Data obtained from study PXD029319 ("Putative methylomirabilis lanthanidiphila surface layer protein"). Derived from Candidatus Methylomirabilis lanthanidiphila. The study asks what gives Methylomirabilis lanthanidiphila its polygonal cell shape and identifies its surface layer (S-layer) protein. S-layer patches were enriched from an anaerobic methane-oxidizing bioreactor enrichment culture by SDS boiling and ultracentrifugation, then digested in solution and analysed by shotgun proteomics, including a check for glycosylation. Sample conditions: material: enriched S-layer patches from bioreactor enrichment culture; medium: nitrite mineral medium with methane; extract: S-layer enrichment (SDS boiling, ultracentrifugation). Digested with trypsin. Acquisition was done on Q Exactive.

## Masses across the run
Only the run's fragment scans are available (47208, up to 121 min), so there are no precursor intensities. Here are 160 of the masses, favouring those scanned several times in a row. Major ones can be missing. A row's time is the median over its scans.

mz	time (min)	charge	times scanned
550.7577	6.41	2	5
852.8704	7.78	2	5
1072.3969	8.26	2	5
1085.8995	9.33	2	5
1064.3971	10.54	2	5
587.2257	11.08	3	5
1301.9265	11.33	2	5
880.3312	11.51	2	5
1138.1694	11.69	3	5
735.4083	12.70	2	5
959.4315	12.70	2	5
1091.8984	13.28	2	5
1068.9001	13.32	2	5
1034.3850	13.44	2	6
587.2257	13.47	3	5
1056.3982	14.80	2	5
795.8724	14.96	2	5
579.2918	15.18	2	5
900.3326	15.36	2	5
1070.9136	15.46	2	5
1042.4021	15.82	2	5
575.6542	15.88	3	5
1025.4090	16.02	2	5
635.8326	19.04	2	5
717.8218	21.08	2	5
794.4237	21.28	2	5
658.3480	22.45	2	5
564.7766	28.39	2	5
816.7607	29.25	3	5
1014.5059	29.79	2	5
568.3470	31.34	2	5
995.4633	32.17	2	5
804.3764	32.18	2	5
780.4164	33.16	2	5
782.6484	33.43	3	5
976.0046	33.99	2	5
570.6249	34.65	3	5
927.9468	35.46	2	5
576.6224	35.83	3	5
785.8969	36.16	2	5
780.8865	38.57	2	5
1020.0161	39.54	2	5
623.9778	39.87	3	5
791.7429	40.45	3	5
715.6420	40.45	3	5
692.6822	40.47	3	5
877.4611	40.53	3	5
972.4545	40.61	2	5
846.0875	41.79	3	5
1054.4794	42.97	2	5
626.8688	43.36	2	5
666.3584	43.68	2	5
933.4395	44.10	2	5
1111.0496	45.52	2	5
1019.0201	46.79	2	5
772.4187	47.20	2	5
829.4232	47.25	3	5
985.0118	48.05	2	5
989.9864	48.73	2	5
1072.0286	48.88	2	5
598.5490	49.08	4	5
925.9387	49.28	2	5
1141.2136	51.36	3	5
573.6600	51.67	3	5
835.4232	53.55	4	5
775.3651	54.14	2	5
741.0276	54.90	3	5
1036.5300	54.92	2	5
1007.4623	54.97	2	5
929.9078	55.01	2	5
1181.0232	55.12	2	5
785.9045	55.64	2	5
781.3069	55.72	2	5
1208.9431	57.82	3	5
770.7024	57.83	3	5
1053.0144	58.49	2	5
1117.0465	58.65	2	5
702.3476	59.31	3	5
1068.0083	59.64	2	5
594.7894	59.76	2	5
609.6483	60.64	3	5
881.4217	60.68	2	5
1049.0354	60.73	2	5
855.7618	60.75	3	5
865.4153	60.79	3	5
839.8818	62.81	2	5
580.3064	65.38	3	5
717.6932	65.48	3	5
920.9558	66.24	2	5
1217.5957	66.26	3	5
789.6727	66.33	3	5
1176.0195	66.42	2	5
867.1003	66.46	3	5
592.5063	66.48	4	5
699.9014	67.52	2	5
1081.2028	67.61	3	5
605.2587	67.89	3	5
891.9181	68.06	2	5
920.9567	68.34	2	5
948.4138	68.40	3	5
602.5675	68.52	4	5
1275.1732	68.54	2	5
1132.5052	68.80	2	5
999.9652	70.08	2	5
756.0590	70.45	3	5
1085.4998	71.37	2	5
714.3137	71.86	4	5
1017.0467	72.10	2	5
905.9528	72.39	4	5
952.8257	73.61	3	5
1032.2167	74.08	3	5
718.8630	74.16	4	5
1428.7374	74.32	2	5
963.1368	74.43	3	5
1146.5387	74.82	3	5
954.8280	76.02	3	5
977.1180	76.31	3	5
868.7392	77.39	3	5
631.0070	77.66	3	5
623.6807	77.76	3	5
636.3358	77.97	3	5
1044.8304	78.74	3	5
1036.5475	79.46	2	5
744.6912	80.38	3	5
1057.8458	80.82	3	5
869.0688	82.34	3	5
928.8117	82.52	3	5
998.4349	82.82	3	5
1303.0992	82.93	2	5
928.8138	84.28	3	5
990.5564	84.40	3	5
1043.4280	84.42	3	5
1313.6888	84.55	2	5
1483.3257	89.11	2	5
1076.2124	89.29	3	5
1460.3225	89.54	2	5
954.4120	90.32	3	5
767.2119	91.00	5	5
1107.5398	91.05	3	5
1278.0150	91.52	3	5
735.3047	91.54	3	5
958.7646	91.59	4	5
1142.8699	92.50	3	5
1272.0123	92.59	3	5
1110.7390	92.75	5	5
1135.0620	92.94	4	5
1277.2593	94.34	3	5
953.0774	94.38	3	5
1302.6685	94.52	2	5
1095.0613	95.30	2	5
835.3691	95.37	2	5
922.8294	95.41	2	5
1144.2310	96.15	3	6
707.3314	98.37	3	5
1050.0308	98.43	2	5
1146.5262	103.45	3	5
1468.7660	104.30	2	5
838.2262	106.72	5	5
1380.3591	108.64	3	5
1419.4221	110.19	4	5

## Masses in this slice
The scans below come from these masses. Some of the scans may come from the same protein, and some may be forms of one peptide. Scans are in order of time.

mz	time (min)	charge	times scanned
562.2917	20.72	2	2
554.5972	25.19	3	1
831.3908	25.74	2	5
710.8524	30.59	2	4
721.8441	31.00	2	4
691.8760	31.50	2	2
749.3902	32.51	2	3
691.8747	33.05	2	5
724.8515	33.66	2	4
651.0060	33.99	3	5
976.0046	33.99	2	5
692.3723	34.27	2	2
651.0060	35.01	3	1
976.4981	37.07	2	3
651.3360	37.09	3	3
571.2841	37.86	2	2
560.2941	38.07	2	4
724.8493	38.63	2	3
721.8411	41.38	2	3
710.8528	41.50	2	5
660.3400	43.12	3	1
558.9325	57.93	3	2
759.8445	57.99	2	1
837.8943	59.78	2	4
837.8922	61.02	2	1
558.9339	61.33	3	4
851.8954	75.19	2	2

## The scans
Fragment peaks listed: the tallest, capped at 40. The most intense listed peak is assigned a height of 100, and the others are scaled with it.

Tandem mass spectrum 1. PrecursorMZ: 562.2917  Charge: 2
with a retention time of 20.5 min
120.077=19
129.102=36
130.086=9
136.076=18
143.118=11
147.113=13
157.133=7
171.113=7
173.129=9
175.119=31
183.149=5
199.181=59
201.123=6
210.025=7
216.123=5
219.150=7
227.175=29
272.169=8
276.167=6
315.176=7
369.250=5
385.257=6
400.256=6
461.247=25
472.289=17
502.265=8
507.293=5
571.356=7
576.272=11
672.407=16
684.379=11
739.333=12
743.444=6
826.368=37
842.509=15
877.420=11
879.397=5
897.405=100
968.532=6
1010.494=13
Assignments:
y(1): 175.119
y(2): 276.167
y(4): 461.247
y(5): 576.272
y(6): 739.333
y(7): 826.368
y(8): 897.405
y(9): 1010.494
b(2): 227.175
y(8)-H2O: 879.397
a(2): 199.181
Imm-Y: 136.076
Sequence: LLASYDNATR [secure]
Source protein: Uncharacterized protein (MELA_02082, A0A564ZLG0)

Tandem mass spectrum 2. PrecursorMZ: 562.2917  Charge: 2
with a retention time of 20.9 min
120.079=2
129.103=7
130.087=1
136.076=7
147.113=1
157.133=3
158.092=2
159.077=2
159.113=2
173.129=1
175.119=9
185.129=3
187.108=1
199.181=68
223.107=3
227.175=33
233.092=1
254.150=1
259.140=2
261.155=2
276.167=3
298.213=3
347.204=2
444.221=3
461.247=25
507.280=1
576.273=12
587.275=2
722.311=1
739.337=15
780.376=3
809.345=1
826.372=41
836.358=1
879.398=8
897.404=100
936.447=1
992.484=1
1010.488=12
Same precursor as scan 1 and at about the same time. Shared peaks include scan 1's y(1), y(2), y(4), y(5), y(6), y(7), y(8) and y(9).
Assignments:
y(1): 175.119
y(2): 276.167
y(3): 347.204
y(4): 461.247
y(5): 576.273
y(6): 739.337
y(7): 826.372
y(8): 897.404
y(9): 1010.488
b(2): 227.175
b(3): 298.213
y(1)-NH3: 158.092
y(2)-NH3: 259.140
y(4)-NH3: 444.221
y(6)-NH3: 722.311
y(7)-NH3: 809.345
y(8)-H2O: 879.398
y(9)-H2O: 992.484
a(2): 199.181
internal-LA-CO: 157.133
internal-AS: 159.077
internal-LA: 185.129
Imm-Y: 136.076
Sequence: LLASYDNATR [secure]
Source protein: Uncharacterized protein (MELA_02082, A0A564ZLG0)

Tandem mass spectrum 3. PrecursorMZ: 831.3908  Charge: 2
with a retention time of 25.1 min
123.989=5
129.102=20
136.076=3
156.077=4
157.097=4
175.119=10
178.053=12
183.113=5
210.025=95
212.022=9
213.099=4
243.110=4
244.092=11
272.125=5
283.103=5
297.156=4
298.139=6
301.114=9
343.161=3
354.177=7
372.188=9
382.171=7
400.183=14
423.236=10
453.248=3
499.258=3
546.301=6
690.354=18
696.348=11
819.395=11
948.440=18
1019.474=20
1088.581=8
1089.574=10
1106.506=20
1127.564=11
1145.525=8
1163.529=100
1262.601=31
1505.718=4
Assignments:
y(1): 175.119
y(5): 546.301
y(7): 690.354
y(8): 819.395
y(9): 948.440
y(10): 1019.474
y(11): 1106.506
y(12): 1163.529
y(13): 1262.601
b(2): 157.097
b(3): 272.125
b(5): 400.183
b(6): 499.258
y(12)-H2O: 1145.525
b(5)-H2O: 382.171
a(2): 129.102
a(5): 372.188
internal-N(+0.98)GA: 244.092
internal-VN(+0.98)GA: 343.161
Sequence: GVN(+0.98)GAVGSAEEGSGSINR [secure]
Source protein: Uncharacterized protein (MELA_02082, A0A564ZLG0)

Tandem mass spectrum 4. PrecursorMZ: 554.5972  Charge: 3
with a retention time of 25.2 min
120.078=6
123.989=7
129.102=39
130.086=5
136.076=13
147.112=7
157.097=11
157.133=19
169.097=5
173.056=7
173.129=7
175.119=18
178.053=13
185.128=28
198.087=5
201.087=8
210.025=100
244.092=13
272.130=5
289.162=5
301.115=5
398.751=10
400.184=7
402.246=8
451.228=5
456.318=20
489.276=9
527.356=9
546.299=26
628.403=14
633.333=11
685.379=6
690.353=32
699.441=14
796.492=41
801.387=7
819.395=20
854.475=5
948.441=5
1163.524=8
The same neutral mass as scan 3, in a different charge state and at about the same time. Recurring here: scan 3's b(2), b(5), y(1), y(5), y(7), y(8), y(9) and y(12).
Assignments:
y(1): 175.119
y(2): 289.162
y(3): 402.246
y(4): 489.276
y(5): 546.299
y(6): 633.333
y(7): 690.353
y(8): 819.395
y(9): 948.441
y(12): 1163.524
b(2): 157.097
b(5): 400.184
y(8)-H2O: 801.387
a(2): 129.102
internal-N(+0.98)GA: 244.092
Sequence: GVN(+0.98)GAVGSAEEGSGSINR [probable]
Source protein: Uncharacterized protein (MELA_02082, A0A564ZLG0)

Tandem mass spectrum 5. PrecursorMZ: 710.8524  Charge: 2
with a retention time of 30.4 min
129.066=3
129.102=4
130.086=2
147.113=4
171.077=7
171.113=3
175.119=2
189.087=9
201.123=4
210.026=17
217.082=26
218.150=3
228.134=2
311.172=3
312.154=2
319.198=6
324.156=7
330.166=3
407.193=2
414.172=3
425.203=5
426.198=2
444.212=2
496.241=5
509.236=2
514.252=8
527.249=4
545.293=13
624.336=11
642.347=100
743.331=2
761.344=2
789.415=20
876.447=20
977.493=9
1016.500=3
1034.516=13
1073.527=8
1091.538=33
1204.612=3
Assignments:
y(1): 147.113
y(2): 218.150
y(3): 319.198
y(5): 545.293
y(6): 642.347
y(7): 789.415
y(8): 876.447
y(9): 977.493
y(10): 1034.516
y(11): 1091.538
y(12): 1204.612
b(2): 217.082
b(3): 330.166
b(5): 444.212
y(1)-H2O: 129.102
y(1)-NH3: 130.086
y(2)-NH3: 201.123
y(6)-H2O: 624.336
y(10)-H2O: 1016.500
y(11)-H2O: 1073.527
b(3)-H2O: 312.154
b(5)-H2O: 426.198
b(6)-H2O: 527.249
b(8)-H2O: 761.344
a(2): 189.087
internal-LG: 171.113
internal-LGG: 228.134
internal-PPE: 324.156
internal-PPET: 425.203
internal-PPETA: 496.241
Sequence: TDLGGTSFPPETAK [secure]
Source protein: Uncharacterized protein (MELA_02082, A0A564ZLG0)

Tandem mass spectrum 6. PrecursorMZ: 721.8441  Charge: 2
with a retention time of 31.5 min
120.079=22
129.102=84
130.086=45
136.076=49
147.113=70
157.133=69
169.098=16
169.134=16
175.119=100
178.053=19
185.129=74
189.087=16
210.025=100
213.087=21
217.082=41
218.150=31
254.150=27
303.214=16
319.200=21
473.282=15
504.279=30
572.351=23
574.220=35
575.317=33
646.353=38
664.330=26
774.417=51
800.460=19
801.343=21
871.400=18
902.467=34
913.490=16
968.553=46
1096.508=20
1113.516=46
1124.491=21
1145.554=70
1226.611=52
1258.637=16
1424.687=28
Assignments:
y(1): 147.113
y(2): 218.150
y(3): 319.200
y(6): 664.330
y(11): 1113.516
y(12): 1226.611
b(2): 217.082
b(11): 1124.491
y(1)-H2O: 129.102
y(1)-NH3: 130.086
a(2): 189.087
Imm-F: 120.079
Sequence: TDLGGTSFPPETAK plus a sodium ion in place of a proton (+21.982 Da), site not determined [uncertain]
Source protein: Uncharacterized protein (MELA_02082, A0A564ZLG0), if the peptide is right

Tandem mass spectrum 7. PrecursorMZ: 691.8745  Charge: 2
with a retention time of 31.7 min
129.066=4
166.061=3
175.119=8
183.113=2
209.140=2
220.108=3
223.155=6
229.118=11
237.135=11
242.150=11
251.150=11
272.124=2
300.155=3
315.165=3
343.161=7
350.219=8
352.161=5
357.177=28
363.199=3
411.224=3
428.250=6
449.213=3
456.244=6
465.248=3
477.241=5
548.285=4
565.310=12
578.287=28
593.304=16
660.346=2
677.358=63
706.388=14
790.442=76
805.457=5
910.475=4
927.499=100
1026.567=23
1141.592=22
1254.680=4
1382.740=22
Assignments:
y(1): 175.119
y(3): 363.199
y(4): 477.241
y(5): 578.287
y(6): 677.358
y(7): 790.442
y(8): 927.499
y(9): 1026.567
y(10): 1141.592
y(11): 1254.680
b(2): 129.066
b(3): 242.150
b(4): 357.177
b(5): 456.244
b(6): 593.304
b(7): 706.388
b(8): 805.457
y(8)-NH3: 910.475
a(5): 428.250
a(6): 565.310
prec: 1382.740
internal-VH-CO: 209.140
internal-HL-CO: 223.155
internal-LD: 229.118
internal-VH: 237.135
internal-HL: 251.150
internal-ALD: 300.155
internal-VTN: 315.165
internal-VHL: 350.219
internal-DVH: 352.161
internal-LDVH: 465.248
Sequence: GALDVHLVTNSTR [secure]
Source protein: Uncharacterized protein (MELA_02082, A0A564ZLG0)

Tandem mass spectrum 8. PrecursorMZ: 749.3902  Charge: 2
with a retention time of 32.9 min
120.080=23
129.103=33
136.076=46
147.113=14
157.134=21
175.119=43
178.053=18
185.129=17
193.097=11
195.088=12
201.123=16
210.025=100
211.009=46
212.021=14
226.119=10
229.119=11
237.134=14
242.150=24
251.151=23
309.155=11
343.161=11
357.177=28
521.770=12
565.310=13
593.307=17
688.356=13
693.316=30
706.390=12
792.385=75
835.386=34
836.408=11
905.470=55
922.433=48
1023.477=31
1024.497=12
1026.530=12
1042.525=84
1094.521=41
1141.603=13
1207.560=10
Relative to scan 7, the neutral mass is about 115.03 Da heavier. The peaks in common include that scan's b(3), b(4), b(6) and b(7). Shifted by that mass: that scan's y(5) to 693.316 (y(6) here), y(6) to 792.385 (y(7) here), y(7) to 905.470 (y(8) here), y(8) to 1042.525 (y(9) here), y(9) to 1141.603 (y(10) here).
Assignments:
y(6): 693.316
y(7): 792.385
y(8): 905.470
y(9): 1042.525
y(9)++: 521.770
y(10): 1141.603
b(3): 242.150
b(4): 357.177
b(6): 593.307
b(7): 706.390
a(6): 565.310
Sequence: GALDVHLVTNSTRD [probable]
Source protein: Uncharacterized protein (MELA_02082, A0A564ZLG0)

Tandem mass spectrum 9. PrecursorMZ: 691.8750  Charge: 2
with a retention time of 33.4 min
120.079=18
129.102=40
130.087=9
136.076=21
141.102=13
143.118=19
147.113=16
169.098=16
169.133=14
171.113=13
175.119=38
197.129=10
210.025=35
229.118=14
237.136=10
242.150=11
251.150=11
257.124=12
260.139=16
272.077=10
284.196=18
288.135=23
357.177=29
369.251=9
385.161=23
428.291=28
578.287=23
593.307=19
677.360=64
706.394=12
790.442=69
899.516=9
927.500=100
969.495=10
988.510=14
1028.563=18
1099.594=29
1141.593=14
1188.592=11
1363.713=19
The same precursor as scan 7, but 2 min later. Shared peaks include scan 7's b(6), b(7), y(1), y(5), y(6), y(7), y(8) and y(10).
Assignments:
y(1): 175.119
y(5): 578.287
y(6): 677.360
y(7): 790.442
y(8): 927.500
y(10): 1141.593
b(3): 242.150
b(4): 357.177
b(6): 593.307
b(7): 706.394
internal-LD: 229.118
internal-VH: 237.136
internal-HL: 251.150
Sequence: GALDVHLVTNSTR [secure]
Source protein: Uncharacterized protein (MELA_02082, A0A564ZLG0)

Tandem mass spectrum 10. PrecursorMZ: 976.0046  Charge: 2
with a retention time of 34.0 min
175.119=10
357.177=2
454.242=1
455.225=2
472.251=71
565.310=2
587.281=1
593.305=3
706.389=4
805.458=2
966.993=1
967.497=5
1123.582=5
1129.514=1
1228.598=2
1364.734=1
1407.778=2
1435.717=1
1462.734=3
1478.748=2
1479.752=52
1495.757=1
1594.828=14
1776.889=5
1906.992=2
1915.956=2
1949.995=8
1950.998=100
Compared with scan 8, the neutral mass is about 453.23 Da heavier. Recurring here: scan 8's b(4), b(6) and b(7). Shifted by that mass: scan 8's y(9) to 1495.757 (y(13) here), y(10) to 1594.828 (y(14) here).
Assignments:
y(1): 175.119
y(4): 472.251
y(5): 587.281
y(13): 1495.757
y(14): 1594.828
b(4): 357.177
b(6): 593.305
b(7): 706.389
b(8): 805.458
b(13): 1364.734
b(14): 1479.752
b(17): 1776.889
y(4)-H2O: 454.242
y(4)-NH3: 455.225
y(10)-NH3: 1129.514
y(11)-NH3: 1228.598
y(13)-NH3: 1478.748
b(14)-NH3: 1462.734
a(6): 565.310
prec-H2O++: 966.993
prec-NH3++: 967.497
prec: 1950.998
Sequence: GALDVHLVTNSTRDPAER [probable]
Source protein: Uncharacterized protein (MELA_02082, A0A564ZLG0)

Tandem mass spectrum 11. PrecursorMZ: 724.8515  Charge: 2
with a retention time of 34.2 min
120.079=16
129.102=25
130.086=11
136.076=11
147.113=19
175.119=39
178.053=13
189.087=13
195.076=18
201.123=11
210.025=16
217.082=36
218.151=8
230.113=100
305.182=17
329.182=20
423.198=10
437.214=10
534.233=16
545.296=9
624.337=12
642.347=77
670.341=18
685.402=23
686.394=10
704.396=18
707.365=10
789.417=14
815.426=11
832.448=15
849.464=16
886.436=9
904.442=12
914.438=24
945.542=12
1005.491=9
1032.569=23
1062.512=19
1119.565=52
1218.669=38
Compared with scan 5, this peptide measures about 28.00 Da heavier. Shared peaks include scan 5's b(2), y(1), y(2), y(5), y(6) and y(7). Shifted by that mass: scan 5's y(8) to 904.442, y(9) to 1005.491, y(10) to 1062.512.
Assignments:
y(1): 147.113
y(2): 218.151
y(5): 545.296
y(6): 642.347
y(7): 789.417
y(8): 904.442
y(9): 1005.491
y(10): 1062.512
b(2): 217.082
y(1)-H2O: 129.102
y(1)-NH3: 130.086
y(2)-NH3: 201.123
y(6)-H2O: 624.337
y(8)-H2O: 886.436
a(2): 189.087
internal-LGGT: 329.182
Imm-F: 120.079
Sequence: TDLGGTS(+27.99)FPPETAK [probable]
Source protein: Uncharacterized protein (MELA_02082, A0A564ZLG0)

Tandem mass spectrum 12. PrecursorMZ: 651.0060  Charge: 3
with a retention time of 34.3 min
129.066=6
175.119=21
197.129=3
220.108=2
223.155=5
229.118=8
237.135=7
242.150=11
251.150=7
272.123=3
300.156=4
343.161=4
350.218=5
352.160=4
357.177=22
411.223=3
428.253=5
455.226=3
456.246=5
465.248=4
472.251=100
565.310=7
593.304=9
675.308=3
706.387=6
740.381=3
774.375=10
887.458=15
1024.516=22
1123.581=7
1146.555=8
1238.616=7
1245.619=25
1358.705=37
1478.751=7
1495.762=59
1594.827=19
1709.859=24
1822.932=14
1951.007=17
Same neutral mass as scan 10, at another charge and at about the same time. Recurring here: that scan's b(4), b(6), b(7), y(1), y(4), y(13) and y(14).
Assignments:
y(1): 175.119
y(4): 472.251
y(10): 1146.555
y(11): 1245.619
y(12): 1358.705
y(13): 1495.762
y(14): 1594.827
y(15): 1709.859
y(16): 1822.932
b(2): 129.066
b(3): 242.150
b(4): 357.177
b(5): 456.246
b(6): 593.304
b(7): 706.387
b(14)++: 740.381
y(4)-NH3: 455.226
a(5): 428.253
a(6): 565.310
prec: 1951.007
internal-HL-CO: 223.155
internal-LD: 229.118
internal-VH: 237.135
internal-HL: 251.150
internal-ALD: 300.156
internal-VHL: 350.218
internal-DVH: 352.160
internal-LDVH: 465.248
Sequence: GALDVHLVTNSTRDPAER [secure]
Source protein: Uncharacterized protein (MELA_02082, A0A564ZLG0)

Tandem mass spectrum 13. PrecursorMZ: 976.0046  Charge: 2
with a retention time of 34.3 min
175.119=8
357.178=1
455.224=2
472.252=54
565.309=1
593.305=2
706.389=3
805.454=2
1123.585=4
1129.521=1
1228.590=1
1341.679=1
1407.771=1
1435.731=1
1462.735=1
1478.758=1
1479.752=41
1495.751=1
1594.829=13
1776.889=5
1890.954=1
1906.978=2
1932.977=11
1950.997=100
The same precursor as scan 10 and at about the same time. Shared peaks include that scan's b(7), b(8), b(14), b(17), y(1), y(4), y(13) and y(14).
Assignments:
y(1): 175.119
y(4): 472.252
y(13): 1495.751
y(14): 1594.829
b(4): 357.178
b(6): 593.305
b(7): 706.389
b(8): 805.454
b(14): 1479.752
b(17): 1776.889
y(4)-NH3: 455.224
y(10)-NH3: 1129.521
y(11)-NH3: 1228.590
y(12)-NH3: 1341.679
b(14)-NH3: 1462.735
a(6): 565.309
prec: 1950.997
Sequence: GALDVHLVTNSTRDPAER [probable]
Source protein: Uncharacterized protein (MELA_02082, A0A564ZLG0)

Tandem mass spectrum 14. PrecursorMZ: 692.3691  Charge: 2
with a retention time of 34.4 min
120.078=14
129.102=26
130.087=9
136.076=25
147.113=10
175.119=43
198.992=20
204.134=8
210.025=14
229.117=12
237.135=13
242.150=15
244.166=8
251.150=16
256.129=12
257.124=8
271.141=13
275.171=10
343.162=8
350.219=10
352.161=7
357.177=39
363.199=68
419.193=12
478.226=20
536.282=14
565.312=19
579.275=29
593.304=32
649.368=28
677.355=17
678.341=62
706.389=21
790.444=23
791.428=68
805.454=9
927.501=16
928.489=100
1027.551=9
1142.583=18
Relative to scan 9, this peptide measures about 0.99 Da heavier. Shared peaks include scan 9's b(3), b(4), b(6), b(7) and y(1). Moved by the same mass: that scan's y(5) to 579.275, y(6) to 678.341, y(7) to 791.428, y(8) to 928.489, y(10) to 1142.583.
Assignments:
y(1): 175.119
y(3): 363.199
y(4): 478.226
y(5): 579.275
y(6): 678.341
y(7): 791.428
y(8): 928.489
y(9): 1027.551
y(10): 1142.583
b(3): 242.150
b(4): 357.177
b(6): 593.304
b(7): 706.389
b(8): 805.454
a(6): 565.312
internal-LD: 229.117
internal-VH: 237.135
internal-HL: 251.150
internal-VHL: 350.219
internal-DVH: 352.161
Sequence: GALDVHLVTN(+0.98)STR [secure]
Source protein: Uncharacterized protein (MELA_02082, A0A564ZLG0)

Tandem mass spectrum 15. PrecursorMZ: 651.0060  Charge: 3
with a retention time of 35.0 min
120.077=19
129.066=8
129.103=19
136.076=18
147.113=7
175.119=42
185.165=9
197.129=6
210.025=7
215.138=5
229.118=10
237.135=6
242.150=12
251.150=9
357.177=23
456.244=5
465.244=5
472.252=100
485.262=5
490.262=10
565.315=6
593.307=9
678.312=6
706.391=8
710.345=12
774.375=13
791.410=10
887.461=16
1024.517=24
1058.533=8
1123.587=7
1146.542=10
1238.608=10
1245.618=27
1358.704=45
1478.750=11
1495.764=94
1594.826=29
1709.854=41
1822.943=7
Same precursor as scan 12. Recurring here: scan 12's y(4), y(10), y(11), y(12), y(13), y(14), y(15) and y(16).
Assignments:
y(1): 175.119
y(4): 472.252
y(10): 1146.542
y(11): 1245.618
y(12): 1358.704
y(13): 1495.764
y(14): 1594.826
y(15): 1709.854
y(16): 1822.943
b(2): 129.066
b(3): 242.150
b(4): 357.177
b(5): 456.244
b(6): 593.307
b(7): 706.391
internal-LD: 229.118
internal-VH: 237.135
internal-HL: 251.150
internal-LDVH: 465.244
Sequence: GALDVHLVTNSTRDPAER [secure]
Source protein: Uncharacterized protein (MELA_02082, A0A564ZLG0)

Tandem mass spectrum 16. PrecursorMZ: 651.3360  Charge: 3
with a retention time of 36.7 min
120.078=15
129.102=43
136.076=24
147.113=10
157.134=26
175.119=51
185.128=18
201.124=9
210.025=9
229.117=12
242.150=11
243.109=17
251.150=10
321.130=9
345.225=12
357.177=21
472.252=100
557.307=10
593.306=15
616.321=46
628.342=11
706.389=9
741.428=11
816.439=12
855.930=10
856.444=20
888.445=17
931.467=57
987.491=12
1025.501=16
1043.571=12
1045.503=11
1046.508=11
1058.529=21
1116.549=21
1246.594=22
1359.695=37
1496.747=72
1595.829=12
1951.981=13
Against scan 12, the neutral mass is about 0.99 Da heavier. Recurring here: that scan's b(3), b(4), b(6), b(7), y(1) and y(4). Shifted by that mass: that scan's y(11) to 1246.594, y(12) to 1359.695, y(13) to 1496.747, y(14) to 1595.829.
Assignments:
y(1): 175.119
y(4): 472.252
y(8): 931.467
y(11): 1246.594
y(12): 1359.695
y(13): 1496.747
y(14): 1595.829
y(15)++: 855.930
b(3): 242.150
b(4): 357.177
b(6): 593.306
b(7): 706.389
prec: 1951.981
internal-AL-CO: 157.134
internal-AL: 185.128
internal-VT: 201.124
internal-LD: 229.117
internal-HL: 251.150
Sequence: GALDVHLVTN(+0.98)STRDPAER [probable]
Source protein: Uncharacterized protein (MELA_02082, A0A564ZLG0)

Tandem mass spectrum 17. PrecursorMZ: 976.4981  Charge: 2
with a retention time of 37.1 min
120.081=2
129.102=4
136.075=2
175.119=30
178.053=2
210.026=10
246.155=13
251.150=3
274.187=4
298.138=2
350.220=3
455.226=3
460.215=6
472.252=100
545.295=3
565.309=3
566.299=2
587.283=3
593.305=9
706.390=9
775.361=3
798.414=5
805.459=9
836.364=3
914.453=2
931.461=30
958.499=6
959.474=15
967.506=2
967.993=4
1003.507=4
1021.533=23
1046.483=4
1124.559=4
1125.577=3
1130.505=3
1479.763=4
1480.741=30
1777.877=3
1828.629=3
The same neutral mass as scan 16, in a different charge state and at about the same time. Shared peaks include that scan's b(6), b(7), y(1), y(4) and y(8).
Assignments:
y(1): 175.119
y(4): 472.252
y(5): 587.283
y(8): 931.461
y(9): 1046.483
y(14)++: 798.414
b(6): 593.305
b(7): 706.390
b(8): 805.459
b(10): 1021.533
b(14): 1480.741
b(17): 1777.877
y(4)-NH3: 455.226
y(10)-NH3: 1130.505
a(6): 565.309
internal-HL: 251.150
internal-PAE: 298.138
internal-VHL: 350.220
internal-N(+0.98)STR: 460.215
Sequence: GALDVHLVTN(+0.98)STRDPAER [secure]
Source protein: Uncharacterized protein (MELA_02082, A0A564ZLG0)

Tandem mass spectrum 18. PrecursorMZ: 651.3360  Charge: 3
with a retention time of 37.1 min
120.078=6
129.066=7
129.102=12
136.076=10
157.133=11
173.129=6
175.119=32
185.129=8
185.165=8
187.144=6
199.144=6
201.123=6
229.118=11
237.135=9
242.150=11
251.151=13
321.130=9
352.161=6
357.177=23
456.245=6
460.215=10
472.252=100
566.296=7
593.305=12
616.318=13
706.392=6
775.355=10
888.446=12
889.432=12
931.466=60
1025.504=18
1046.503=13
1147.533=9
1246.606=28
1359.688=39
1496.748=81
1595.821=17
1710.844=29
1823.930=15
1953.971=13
Same precursor as scan 16 and at about the same time. Recurring here: scan 16's b(7), y(1), y(4), y(8), y(11), y(12), y(13) and y(14).
Assignments:
y(1): 175.119
y(4): 472.252
y(8): 931.466
y(10): 1147.533
y(11): 1246.606
y(12): 1359.688
y(13): 1496.748
y(14): 1595.821
y(15): 1710.844
y(16): 1823.930
b(2): 129.066
b(3): 242.150
b(4): 357.177
b(5): 456.245
b(6): 593.305
b(7): 706.392
b(17)++: 889.432
internal-AL-CO: 157.133
internal-VT-CO: 173.129
internal-AL: 185.129
internal-VT: 201.123
internal-LD: 229.118
internal-VH: 237.135
internal-HL: 251.151
internal-DVH: 352.161
internal-N(+0.98)STR: 460.215
Sequence: GALDVHLVTN(+0.98)STRDPAER [secure]
Source protein: Uncharacterized protein (MELA_02082, A0A564ZLG0)

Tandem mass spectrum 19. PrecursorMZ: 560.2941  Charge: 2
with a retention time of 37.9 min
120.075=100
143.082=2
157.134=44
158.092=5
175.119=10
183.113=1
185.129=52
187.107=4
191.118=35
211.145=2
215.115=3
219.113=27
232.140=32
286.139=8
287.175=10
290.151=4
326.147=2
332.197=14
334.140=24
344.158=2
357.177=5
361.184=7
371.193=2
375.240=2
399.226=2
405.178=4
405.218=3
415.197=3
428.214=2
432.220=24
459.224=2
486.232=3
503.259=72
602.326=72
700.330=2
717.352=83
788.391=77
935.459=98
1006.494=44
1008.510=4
Assignments:
y(1): 175.119
y(2): 232.140
y(3): 361.184
y(4): 432.220
y(5): 503.259
y(6): 602.326
y(7): 717.352
y(8): 788.391
y(9): 935.459
y(10): 1006.494
b(2): 185.129
b(3): 332.197
y(1)-NH3: 158.092
y(2)-NH3: 215.115
y(3)-NH3: 344.158
y(4)-NH3: 415.197
y(5)-NH3: 486.232
y(7)-NH3: 700.330
y(9)-H2O++: 459.224
a(2): 157.134
internal-AA: 143.082
internal-AF-CO: 191.118
internal-AF: 219.113
internal-ADV: 286.139
internal-AFA: 290.151
internal-FAD: 334.140
internal-ADVA: 357.177
internal-VAAE: 371.193
internal-AFAD: 405.178
Sequence: IAFADVAAEGR [secure]
Source protein: Uncharacterized protein (MELA_02082, A0A564ZLG0)

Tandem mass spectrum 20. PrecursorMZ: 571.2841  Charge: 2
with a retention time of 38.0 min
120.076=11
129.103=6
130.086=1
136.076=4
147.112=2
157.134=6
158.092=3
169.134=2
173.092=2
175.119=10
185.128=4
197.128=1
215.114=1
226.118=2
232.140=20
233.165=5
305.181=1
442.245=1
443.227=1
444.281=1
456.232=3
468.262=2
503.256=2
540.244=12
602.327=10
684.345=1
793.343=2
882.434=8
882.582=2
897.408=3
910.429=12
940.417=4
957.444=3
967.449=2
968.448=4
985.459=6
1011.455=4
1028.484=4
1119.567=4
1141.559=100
Compared with scan 19, this peptide measures about 21.98 Da heavier. Recurring here: scan 19's b(2), y(1), y(2), y(5) and y(6). Moved by the same mass: that scan's y(9) to 957.444, y(10) to 1028.484.
Assignments:
y(1): 175.119
y(2): 232.140
y(5): 503.256
y(6): 602.327
y(9): 957.444
y(10): 1028.484
b(2): 185.128
b(5): 540.244
b(9): 910.429
b(10): 967.449
y(1)-NH3: 158.092
y(2)-NH3: 215.114
y(8)-NH3: 793.343
y(9)-NH3: 940.417
y(10)-NH3: 1011.455
a(2): 157.134
a(9): 882.434
prec: 1141.559
Sequence: IAFADVAAEGR and a sodium ion in place of a proton (+21.982 Da), position not fixed by the fragments [probable]
Source protein: Uncharacterized protein (MELA_02082, A0A564ZLG0)

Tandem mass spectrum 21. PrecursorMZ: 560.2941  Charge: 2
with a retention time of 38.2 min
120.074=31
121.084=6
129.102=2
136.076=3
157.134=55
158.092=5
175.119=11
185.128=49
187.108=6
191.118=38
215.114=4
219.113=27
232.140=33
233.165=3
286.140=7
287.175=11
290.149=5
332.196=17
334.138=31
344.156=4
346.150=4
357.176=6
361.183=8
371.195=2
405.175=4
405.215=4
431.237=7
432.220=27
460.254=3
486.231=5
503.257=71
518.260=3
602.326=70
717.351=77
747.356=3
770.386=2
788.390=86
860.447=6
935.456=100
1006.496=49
The same precursor as scan 19 and at about the same time. Shared peaks include that scan's y(3), y(4), y(5), y(6), y(7), y(8), y(9) and y(10).
Assignments:
y(1): 175.119
y(2): 232.140
y(3): 361.183
y(4): 432.220
y(5): 503.257
y(6): 602.326
y(7): 717.351
y(8): 788.390
y(9): 935.456
y(10): 1006.496
b(2): 185.128
b(3): 332.196
b(5): 518.260
y(1)-NH3: 158.092
y(2)-NH3: 215.114
y(3)-NH3: 344.156
y(5)-NH3: 486.231
y(8)-H2O: 770.386
a(2): 157.134
internal-AF-CO: 191.118
internal-AF: 219.113
internal-ADV: 286.140
internal-AFA: 290.149
internal-FAD: 334.138
internal-ADVA: 357.176
internal-VAAE: 371.195
internal-AFAD: 405.175
Sequence: IAFADVAAEGR [secure]
Source protein: Uncharacterized protein (MELA_02082, A0A564ZLG0)

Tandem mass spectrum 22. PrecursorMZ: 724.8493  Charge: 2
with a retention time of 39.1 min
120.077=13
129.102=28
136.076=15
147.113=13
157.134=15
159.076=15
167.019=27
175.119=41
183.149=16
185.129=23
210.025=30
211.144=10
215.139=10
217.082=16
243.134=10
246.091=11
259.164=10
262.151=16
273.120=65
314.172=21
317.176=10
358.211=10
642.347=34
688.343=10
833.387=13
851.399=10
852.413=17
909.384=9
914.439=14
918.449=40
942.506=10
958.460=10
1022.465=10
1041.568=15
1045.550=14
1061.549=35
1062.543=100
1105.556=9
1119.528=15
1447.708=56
Assignments:
y(1): 147.113
y(6): 642.347
y(11): 1119.528
b(2): 217.082
y(1)-H2O: 129.102
Sequence: TDLGGTS(+27.99)FPPETAK [outside chance]; or TDLGGT(+27.99)SFPPETAK [outside chance]
Positional isomers that this scan does not fully resolve.
Source protein: Uncharacterized protein (MELA_02082, A0A564ZLG0), if the peptide is right

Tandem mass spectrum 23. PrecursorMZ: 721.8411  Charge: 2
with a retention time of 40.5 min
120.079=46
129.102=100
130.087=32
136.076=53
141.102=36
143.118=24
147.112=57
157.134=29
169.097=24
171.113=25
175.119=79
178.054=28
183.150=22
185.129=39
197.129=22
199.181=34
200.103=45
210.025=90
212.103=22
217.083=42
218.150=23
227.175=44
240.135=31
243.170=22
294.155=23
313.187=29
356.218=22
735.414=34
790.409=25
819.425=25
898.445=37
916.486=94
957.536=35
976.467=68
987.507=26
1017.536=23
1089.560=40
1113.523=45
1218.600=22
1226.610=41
Assignments:
y(1): 147.112
y(2): 218.150
y(8): 898.445
y(11): 1113.523
y(12): 1226.610
b(2): 217.083
y(1)-H2O: 129.102
y(1)-NH3: 130.087
Imm-F: 120.079
Sequence: TDLGGTSFPPETAK plus a sodium ion in place of a proton (+21.982 Da), site not determined [uncertain]
Source protein: Uncharacterized protein (MELA_02082, A0A564ZLG0), if the peptide is right

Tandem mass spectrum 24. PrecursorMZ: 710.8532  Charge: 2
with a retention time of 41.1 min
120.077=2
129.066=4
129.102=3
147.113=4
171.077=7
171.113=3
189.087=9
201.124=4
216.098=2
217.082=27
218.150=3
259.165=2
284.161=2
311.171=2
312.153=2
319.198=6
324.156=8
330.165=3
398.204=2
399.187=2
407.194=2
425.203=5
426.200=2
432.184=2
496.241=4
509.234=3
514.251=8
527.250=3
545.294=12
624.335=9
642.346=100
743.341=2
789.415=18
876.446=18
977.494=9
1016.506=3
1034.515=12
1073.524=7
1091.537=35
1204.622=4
Same precursor as scan 5, but 11 min later. Recurring here: that scan's y(5), y(6), y(7), y(8), y(9), y(10), y(11) and y(12).
Assignments:
y(1): 147.113
y(2): 218.150
y(3): 319.198
y(5): 545.294
y(6): 642.346
y(7): 789.415
y(8): 876.446
y(9): 977.494
y(10): 1034.515
y(11): 1091.537
y(12): 1204.622
b(2): 217.082
b(3): 330.165
y(1)-H2O: 129.102
y(2)-NH3: 201.124
y(6)-H2O: 624.335
y(10)-H2O: 1016.506
y(11)-H2O: 1073.524
b(3)-H2O: 312.153
b(5)-H2O: 426.200
b(6)-H2O: 527.250
a(2): 189.087
internal-LG: 171.113
internal-GGT: 216.098
internal-PPE: 324.156
internal-PETA: 399.187
internal-PPET: 425.203
internal-PPETA: 496.241
Sequence: TDLGGTSFPPETAK [secure]
Source protein: Uncharacterized protein (MELA_02082, A0A564ZLG0)

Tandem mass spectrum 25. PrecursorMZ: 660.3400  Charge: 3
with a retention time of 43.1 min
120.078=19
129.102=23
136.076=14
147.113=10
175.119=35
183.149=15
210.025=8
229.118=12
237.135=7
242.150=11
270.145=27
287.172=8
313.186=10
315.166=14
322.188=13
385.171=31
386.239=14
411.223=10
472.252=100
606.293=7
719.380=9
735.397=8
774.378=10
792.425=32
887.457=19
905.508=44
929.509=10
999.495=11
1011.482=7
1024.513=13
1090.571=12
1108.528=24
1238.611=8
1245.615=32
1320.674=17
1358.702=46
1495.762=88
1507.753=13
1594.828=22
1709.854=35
Assignments:
y(1): 175.119
y(4): 472.252
y(11): 1245.615
y(12): 1358.702
y(13): 1495.762
y(14): 1594.828
y(15): 1709.854
b(3): 270.145
b(4): 385.171
b(14): 1507.753
a(3): 242.150
internal-LD: 229.118
internal-VH: 237.135
internal-VTN: 315.166
Sequence: (+27.99)-GALDVHLVTNSTRDPAER [uncertain]
Source protein: Uncharacterized protein (MELA_02082, A0A564ZLG0), if the peptide is right

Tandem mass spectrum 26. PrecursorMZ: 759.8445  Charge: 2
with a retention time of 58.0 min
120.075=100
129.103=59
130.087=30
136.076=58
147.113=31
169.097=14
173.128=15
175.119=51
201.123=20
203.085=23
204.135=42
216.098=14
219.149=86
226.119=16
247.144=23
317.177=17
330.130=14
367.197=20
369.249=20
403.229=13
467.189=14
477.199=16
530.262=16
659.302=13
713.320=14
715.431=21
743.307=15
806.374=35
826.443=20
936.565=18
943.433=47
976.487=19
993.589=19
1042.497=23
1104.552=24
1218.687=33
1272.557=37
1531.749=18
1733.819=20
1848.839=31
Assignments:
y(1): 147.113
y(2): 204.135
y(3): 367.197
y(4): 530.262
y(5): 659.302
y(6): 806.374
y(7): 943.433
y(8): 1042.497
y(10): 1272.557
b(2): 247.144
b(4): 477.199
b(6): 713.320
y(1)-H2O: 129.103
y(1)-NH3: 130.087
a(2): 219.149
internal-VDD: 330.130
internal-DDVH: 467.189
Imm-Y: 136.076
Sequence: FVDDVHFEYYGK [probable]
Source protein: Uncharacterized protein (MELA_02082, A0A564ZLG0)

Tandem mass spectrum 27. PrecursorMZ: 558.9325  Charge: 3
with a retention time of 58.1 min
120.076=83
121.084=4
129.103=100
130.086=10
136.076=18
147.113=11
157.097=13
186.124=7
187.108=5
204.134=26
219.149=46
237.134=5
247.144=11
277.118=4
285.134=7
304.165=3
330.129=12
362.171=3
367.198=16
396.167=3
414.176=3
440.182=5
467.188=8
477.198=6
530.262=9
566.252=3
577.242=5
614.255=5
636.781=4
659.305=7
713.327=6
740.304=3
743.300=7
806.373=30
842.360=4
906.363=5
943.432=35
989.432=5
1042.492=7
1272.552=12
Against scan 26, the neutral mass is about 156.10 Da heavier. Shared peaks include that scan's y(2), y(3), y(4), y(5), y(6), y(7), y(8) and y(10).
Assignments:
y(1): 147.113
y(2): 204.134
y(3): 367.198
y(4): 530.262
y(5): 659.305
y(6): 806.373
y(7): 943.432
y(8): 1042.492
y(10): 1272.552
y(10)++: 636.781
b(2): 157.097
b(3): 304.165
y(1)-NH3: 130.086
y(2)-H2O: 186.124
y(2)-NH3: 187.108
a(2): 129.103
internal-VF-CO: 219.149
internal-VH: 237.134
internal-VF: 247.144
internal-FE: 277.118
internal-HF: 285.134
internal-VDD: 330.129
internal-FVD: 362.171
internal-HFE-H2O: 396.167
internal-HFE: 414.176
internal-FEY: 440.182
internal-DDVH: 467.188
internal-FVDD: 477.198
internal-HFEY: 577.242
Imm-Y: 136.076
Sequence: GVFVDDVHFEYYGK [secure]
Source protein: Uncharacterized protein (MELA_02082, A0A564ZLG0)

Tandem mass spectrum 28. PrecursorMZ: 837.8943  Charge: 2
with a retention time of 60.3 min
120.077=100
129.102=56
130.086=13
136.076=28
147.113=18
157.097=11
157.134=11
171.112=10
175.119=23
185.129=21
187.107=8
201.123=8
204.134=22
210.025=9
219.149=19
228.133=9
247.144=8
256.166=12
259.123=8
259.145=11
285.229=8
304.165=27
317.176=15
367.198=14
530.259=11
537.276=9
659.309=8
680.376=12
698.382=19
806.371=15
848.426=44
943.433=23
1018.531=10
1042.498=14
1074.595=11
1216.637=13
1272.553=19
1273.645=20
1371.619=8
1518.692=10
Same neutral mass as scan 27, in a different charge state, but 2 min later. Recurring here: that scan's y(2), y(3), y(4), y(5), y(6), y(7), y(8) and y(10).
Assignments:
y(1): 147.113
y(2): 204.134
y(3): 367.198
y(4): 530.259
y(5): 659.309
y(6): 806.371
y(7): 943.433
y(8): 1042.498
y(10): 1272.553
y(11): 1371.619
y(12): 1518.692
b(2): 157.097
b(3): 304.165
y(1)-NH3: 130.086
y(2)-NH3: 187.107
a(2): 129.102
internal-VF-CO: 219.149
internal-VF: 247.144
Imm-Y: 136.076
Sequence: GVFVDDVHFEYYGK [secure]
Source protein: Uncharacterized protein (MELA_02082, A0A564ZLG0)

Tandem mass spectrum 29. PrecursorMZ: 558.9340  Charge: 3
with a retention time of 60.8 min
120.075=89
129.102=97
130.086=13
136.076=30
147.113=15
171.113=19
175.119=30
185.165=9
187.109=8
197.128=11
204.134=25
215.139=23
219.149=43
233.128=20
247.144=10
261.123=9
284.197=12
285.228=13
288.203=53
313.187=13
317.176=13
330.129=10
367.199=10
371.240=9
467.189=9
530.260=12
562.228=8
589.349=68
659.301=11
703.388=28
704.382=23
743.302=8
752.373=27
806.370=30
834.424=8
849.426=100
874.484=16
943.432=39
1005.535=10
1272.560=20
Same precursor as scan 27, but 3 min later. The peaks in common include that scan's y(1), y(2), y(3), y(4), y(5), y(6), y(7) and y(10).
Assignments:
y(1): 147.113
y(2): 204.134
y(3): 367.199
y(4): 530.260
y(5): 659.301
y(6): 806.370
y(7): 943.432
y(10): 1272.560
y(1)-NH3: 130.086
y(2)-NH3: 187.109
a(2): 129.102
internal-VDD: 330.129
internal-DDVH: 467.189
Imm-Y: 136.076
Sequence: GVFVDDVHFEYYGK [secure]
Source protein: Uncharacterized protein (MELA_02082, A0A564ZLG0)

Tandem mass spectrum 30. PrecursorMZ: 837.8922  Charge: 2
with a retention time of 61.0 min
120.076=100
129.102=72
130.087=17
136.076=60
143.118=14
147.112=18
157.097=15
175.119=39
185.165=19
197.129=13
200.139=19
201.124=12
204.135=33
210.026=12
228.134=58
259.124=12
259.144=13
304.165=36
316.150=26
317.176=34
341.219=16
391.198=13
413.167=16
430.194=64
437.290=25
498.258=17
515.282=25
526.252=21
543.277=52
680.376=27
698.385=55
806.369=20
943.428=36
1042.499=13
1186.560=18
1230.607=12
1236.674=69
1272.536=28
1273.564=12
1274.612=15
The same precursor as scan 28. Shared peaks include scan 28's b(2), b(3), y(1), y(2), y(6), y(7) and y(8).
Assignments:
y(1): 147.112
y(2): 204.135
y(6): 806.369
y(7): 943.428
y(8): 1042.499
b(2): 157.097
b(3): 304.165
y(1)-NH3: 130.087
a(2): 129.102
Imm-Y: 136.076
Sequence: GVFVDDVHFEYYGK [secure]
Source protein: Uncharacterized protein (MELA_02082, A0A564ZLG0)

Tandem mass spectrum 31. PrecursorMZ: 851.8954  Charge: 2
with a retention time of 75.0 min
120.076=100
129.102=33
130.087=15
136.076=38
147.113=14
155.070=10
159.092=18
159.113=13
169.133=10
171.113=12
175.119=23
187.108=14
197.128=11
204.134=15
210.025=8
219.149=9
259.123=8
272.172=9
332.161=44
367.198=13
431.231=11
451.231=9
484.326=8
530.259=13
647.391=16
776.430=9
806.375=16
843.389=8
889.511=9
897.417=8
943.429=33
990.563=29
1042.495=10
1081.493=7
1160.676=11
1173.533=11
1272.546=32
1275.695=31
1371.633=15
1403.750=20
Relative to scan 29, the neutral mass is about 28.00 Da heavier. Recurring here: that scan's y(1), y(2), y(3), y(4), y(6), y(7) and y(10).
Assignments:
y(1): 147.113
y(2): 204.134
y(3): 367.198
y(4): 530.259
y(6): 806.375
y(7): 943.429
y(8): 1042.495
y(10): 1272.546
y(11): 1371.633
b(3): 332.161
b(4): 431.231
b(8): 897.417
b(10): 1173.533
y(1)-H2O: 129.102
y(1)-NH3: 130.087
y(2)-NH3: 187.108
prec-NH3++: 843.389
Imm-Y: 136.076
Sequence: (+27.99)-GVFVDDVHFEYYGK [probable]
Source protein: Uncharacterized protein (MELA_02082, A0A564ZLG0)

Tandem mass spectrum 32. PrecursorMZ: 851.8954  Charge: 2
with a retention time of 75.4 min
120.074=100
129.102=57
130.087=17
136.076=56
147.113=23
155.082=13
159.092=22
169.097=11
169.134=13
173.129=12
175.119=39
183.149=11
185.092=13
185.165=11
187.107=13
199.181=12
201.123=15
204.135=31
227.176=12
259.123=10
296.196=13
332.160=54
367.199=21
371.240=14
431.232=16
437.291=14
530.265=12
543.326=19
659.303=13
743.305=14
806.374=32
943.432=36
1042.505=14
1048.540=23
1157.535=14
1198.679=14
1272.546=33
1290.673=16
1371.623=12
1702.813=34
Same precursor as scan 31 and at about the same time. Recurring here: scan 31's y(2), y(3), y(4), y(6), y(7), y(8), y(10) and y(11).
Assignments:
y(1): 147.113
y(2): 204.135
y(3): 367.199
y(4): 530.265
y(5): 659.303
y(6): 806.374
y(7): 943.432
y(8): 1042.505
y(9): 1157.535
y(10): 1272.546
y(11): 1371.623
b(2): 185.092
b(3): 332.160
b(4): 431.232
y(1)-H2O: 129.102
y(1)-NH3: 130.087
y(2)-NH3: 187.107
Imm-Y: 136.076
Sequence: (+27.99)-GVFVDDVHFEYYGK [probable]
Source protein: Uncharacterized protein (MELA_02082, A0A564ZLG0)

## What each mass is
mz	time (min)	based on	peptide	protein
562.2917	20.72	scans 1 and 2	LLASYDNATR	Uncharacterized protein (A0A564ZLG0)
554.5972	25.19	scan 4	GVN(+0.98)GAVGSAEEGSGSINR	Uncharacterized protein (A0A564ZLG0)
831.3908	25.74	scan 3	GVN(+0.98)GAVGSAEEGSGSINR	Uncharacterized protein (A0A564ZLG0)
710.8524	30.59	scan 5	TDLGGTSFPPETAK	Uncharacterized protein (A0A564ZLG0)
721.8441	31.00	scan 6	TDLGGTSFPPETAK and a sodium ion in place of a proton (+21.982 Da), position not fixed by the fragments (only a guess)	Uncharacterized protein (A0A564ZLG0), if the peptide is right
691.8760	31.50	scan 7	GALDVHLVTNSTR	Uncharacterized protein (A0A564ZLG0)
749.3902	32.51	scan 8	GALDVHLVTNSTRD	Uncharacterized protein (A0A564ZLG0)
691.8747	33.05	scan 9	GALDVHLVTNSTR	Uncharacterized protein (A0A564ZLG0)
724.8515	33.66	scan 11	TDLGGTS(+27.99)FPPETAK	Uncharacterized protein (A0A564ZLG0)
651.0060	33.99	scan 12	GALDVHLVTNSTRDPAER	Uncharacterized protein (A0A564ZLG0)
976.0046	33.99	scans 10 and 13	GALDVHLVTNSTRDPAER	Uncharacterized protein (A0A564ZLG0)
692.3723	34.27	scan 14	GALDVHLVTN(+0.98)STR	Uncharacterized protein (A0A564ZLG0)
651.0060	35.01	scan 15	GALDVHLVTNSTRDPAER	Uncharacterized protein (A0A564ZLG0)
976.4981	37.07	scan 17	GALDVHLVTN(+0.98)STRDPAER	Uncharacterized protein (A0A564ZLG0)
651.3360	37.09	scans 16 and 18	GALDVHLVTN(+0.98)STRDPAER	Uncharacterized protein (A0A564ZLG0)
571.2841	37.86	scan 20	IAFADVAAEGR and a sodium ion in place of a proton (+21.982 Da), position not fixed by the fragments	Uncharacterized protein (A0A564ZLG0)
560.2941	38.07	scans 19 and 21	IAFADVAAEGR	Uncharacterized protein (A0A564ZLG0)
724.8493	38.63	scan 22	TDLGGTS(+27.99)FPPETAK (only a guess)	Uncharacterized protein (A0A564ZLG0), if the peptide is right
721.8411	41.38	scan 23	TDLGGTSFPPETAK + a sodium ion in place of a proton (+21.982 Da) (site open) (only a guess)	Uncharacterized protein (A0A564ZLG0), if the peptide is right
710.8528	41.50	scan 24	TDLGGTSFPPETAK	Uncharacterized protein (A0A564ZLG0)
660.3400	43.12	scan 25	(+27.99)-GALDVHLVTNSTRDPAER (only a guess)	Uncharacterized protein (A0A564ZLG0), if the peptide is right
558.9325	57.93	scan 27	GVFVDDVHFEYYGK	Uncharacterized protein (A0A564ZLG0)
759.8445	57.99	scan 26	FVDDVHFEYYGK	Uncharacterized protein (A0A564ZLG0)
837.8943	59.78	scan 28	GVFVDDVHFEYYGK	Uncharacterized protein (A0A564ZLG0)
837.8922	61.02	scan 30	GVFVDDVHFEYYGK	Uncharacterized protein (A0A564ZLG0)
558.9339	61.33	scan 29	GVFVDDVHFEYYGK	Uncharacterized protein (A0A564ZLG0)
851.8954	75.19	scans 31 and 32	(+27.99)-GVFVDDVHFEYYGK	Uncharacterized protein (A0A564ZLG0)

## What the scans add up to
- Scans 1, 2, 3, 4, 5, 7, 8, 9, 10, 11, 12, 13, 14, 15, 16, 17, 18, 19, 20, 21, 24, 26, 27, 28, 29, 30, 31 and 32: 9 peptides of Uncharacterized protein (MELA_02082, A0A564ZLG0). These scans cover residues 91-136, 156-165 and 169-197 of its 534 residues. Scans 6, 22, 23 and 25 may belong here too.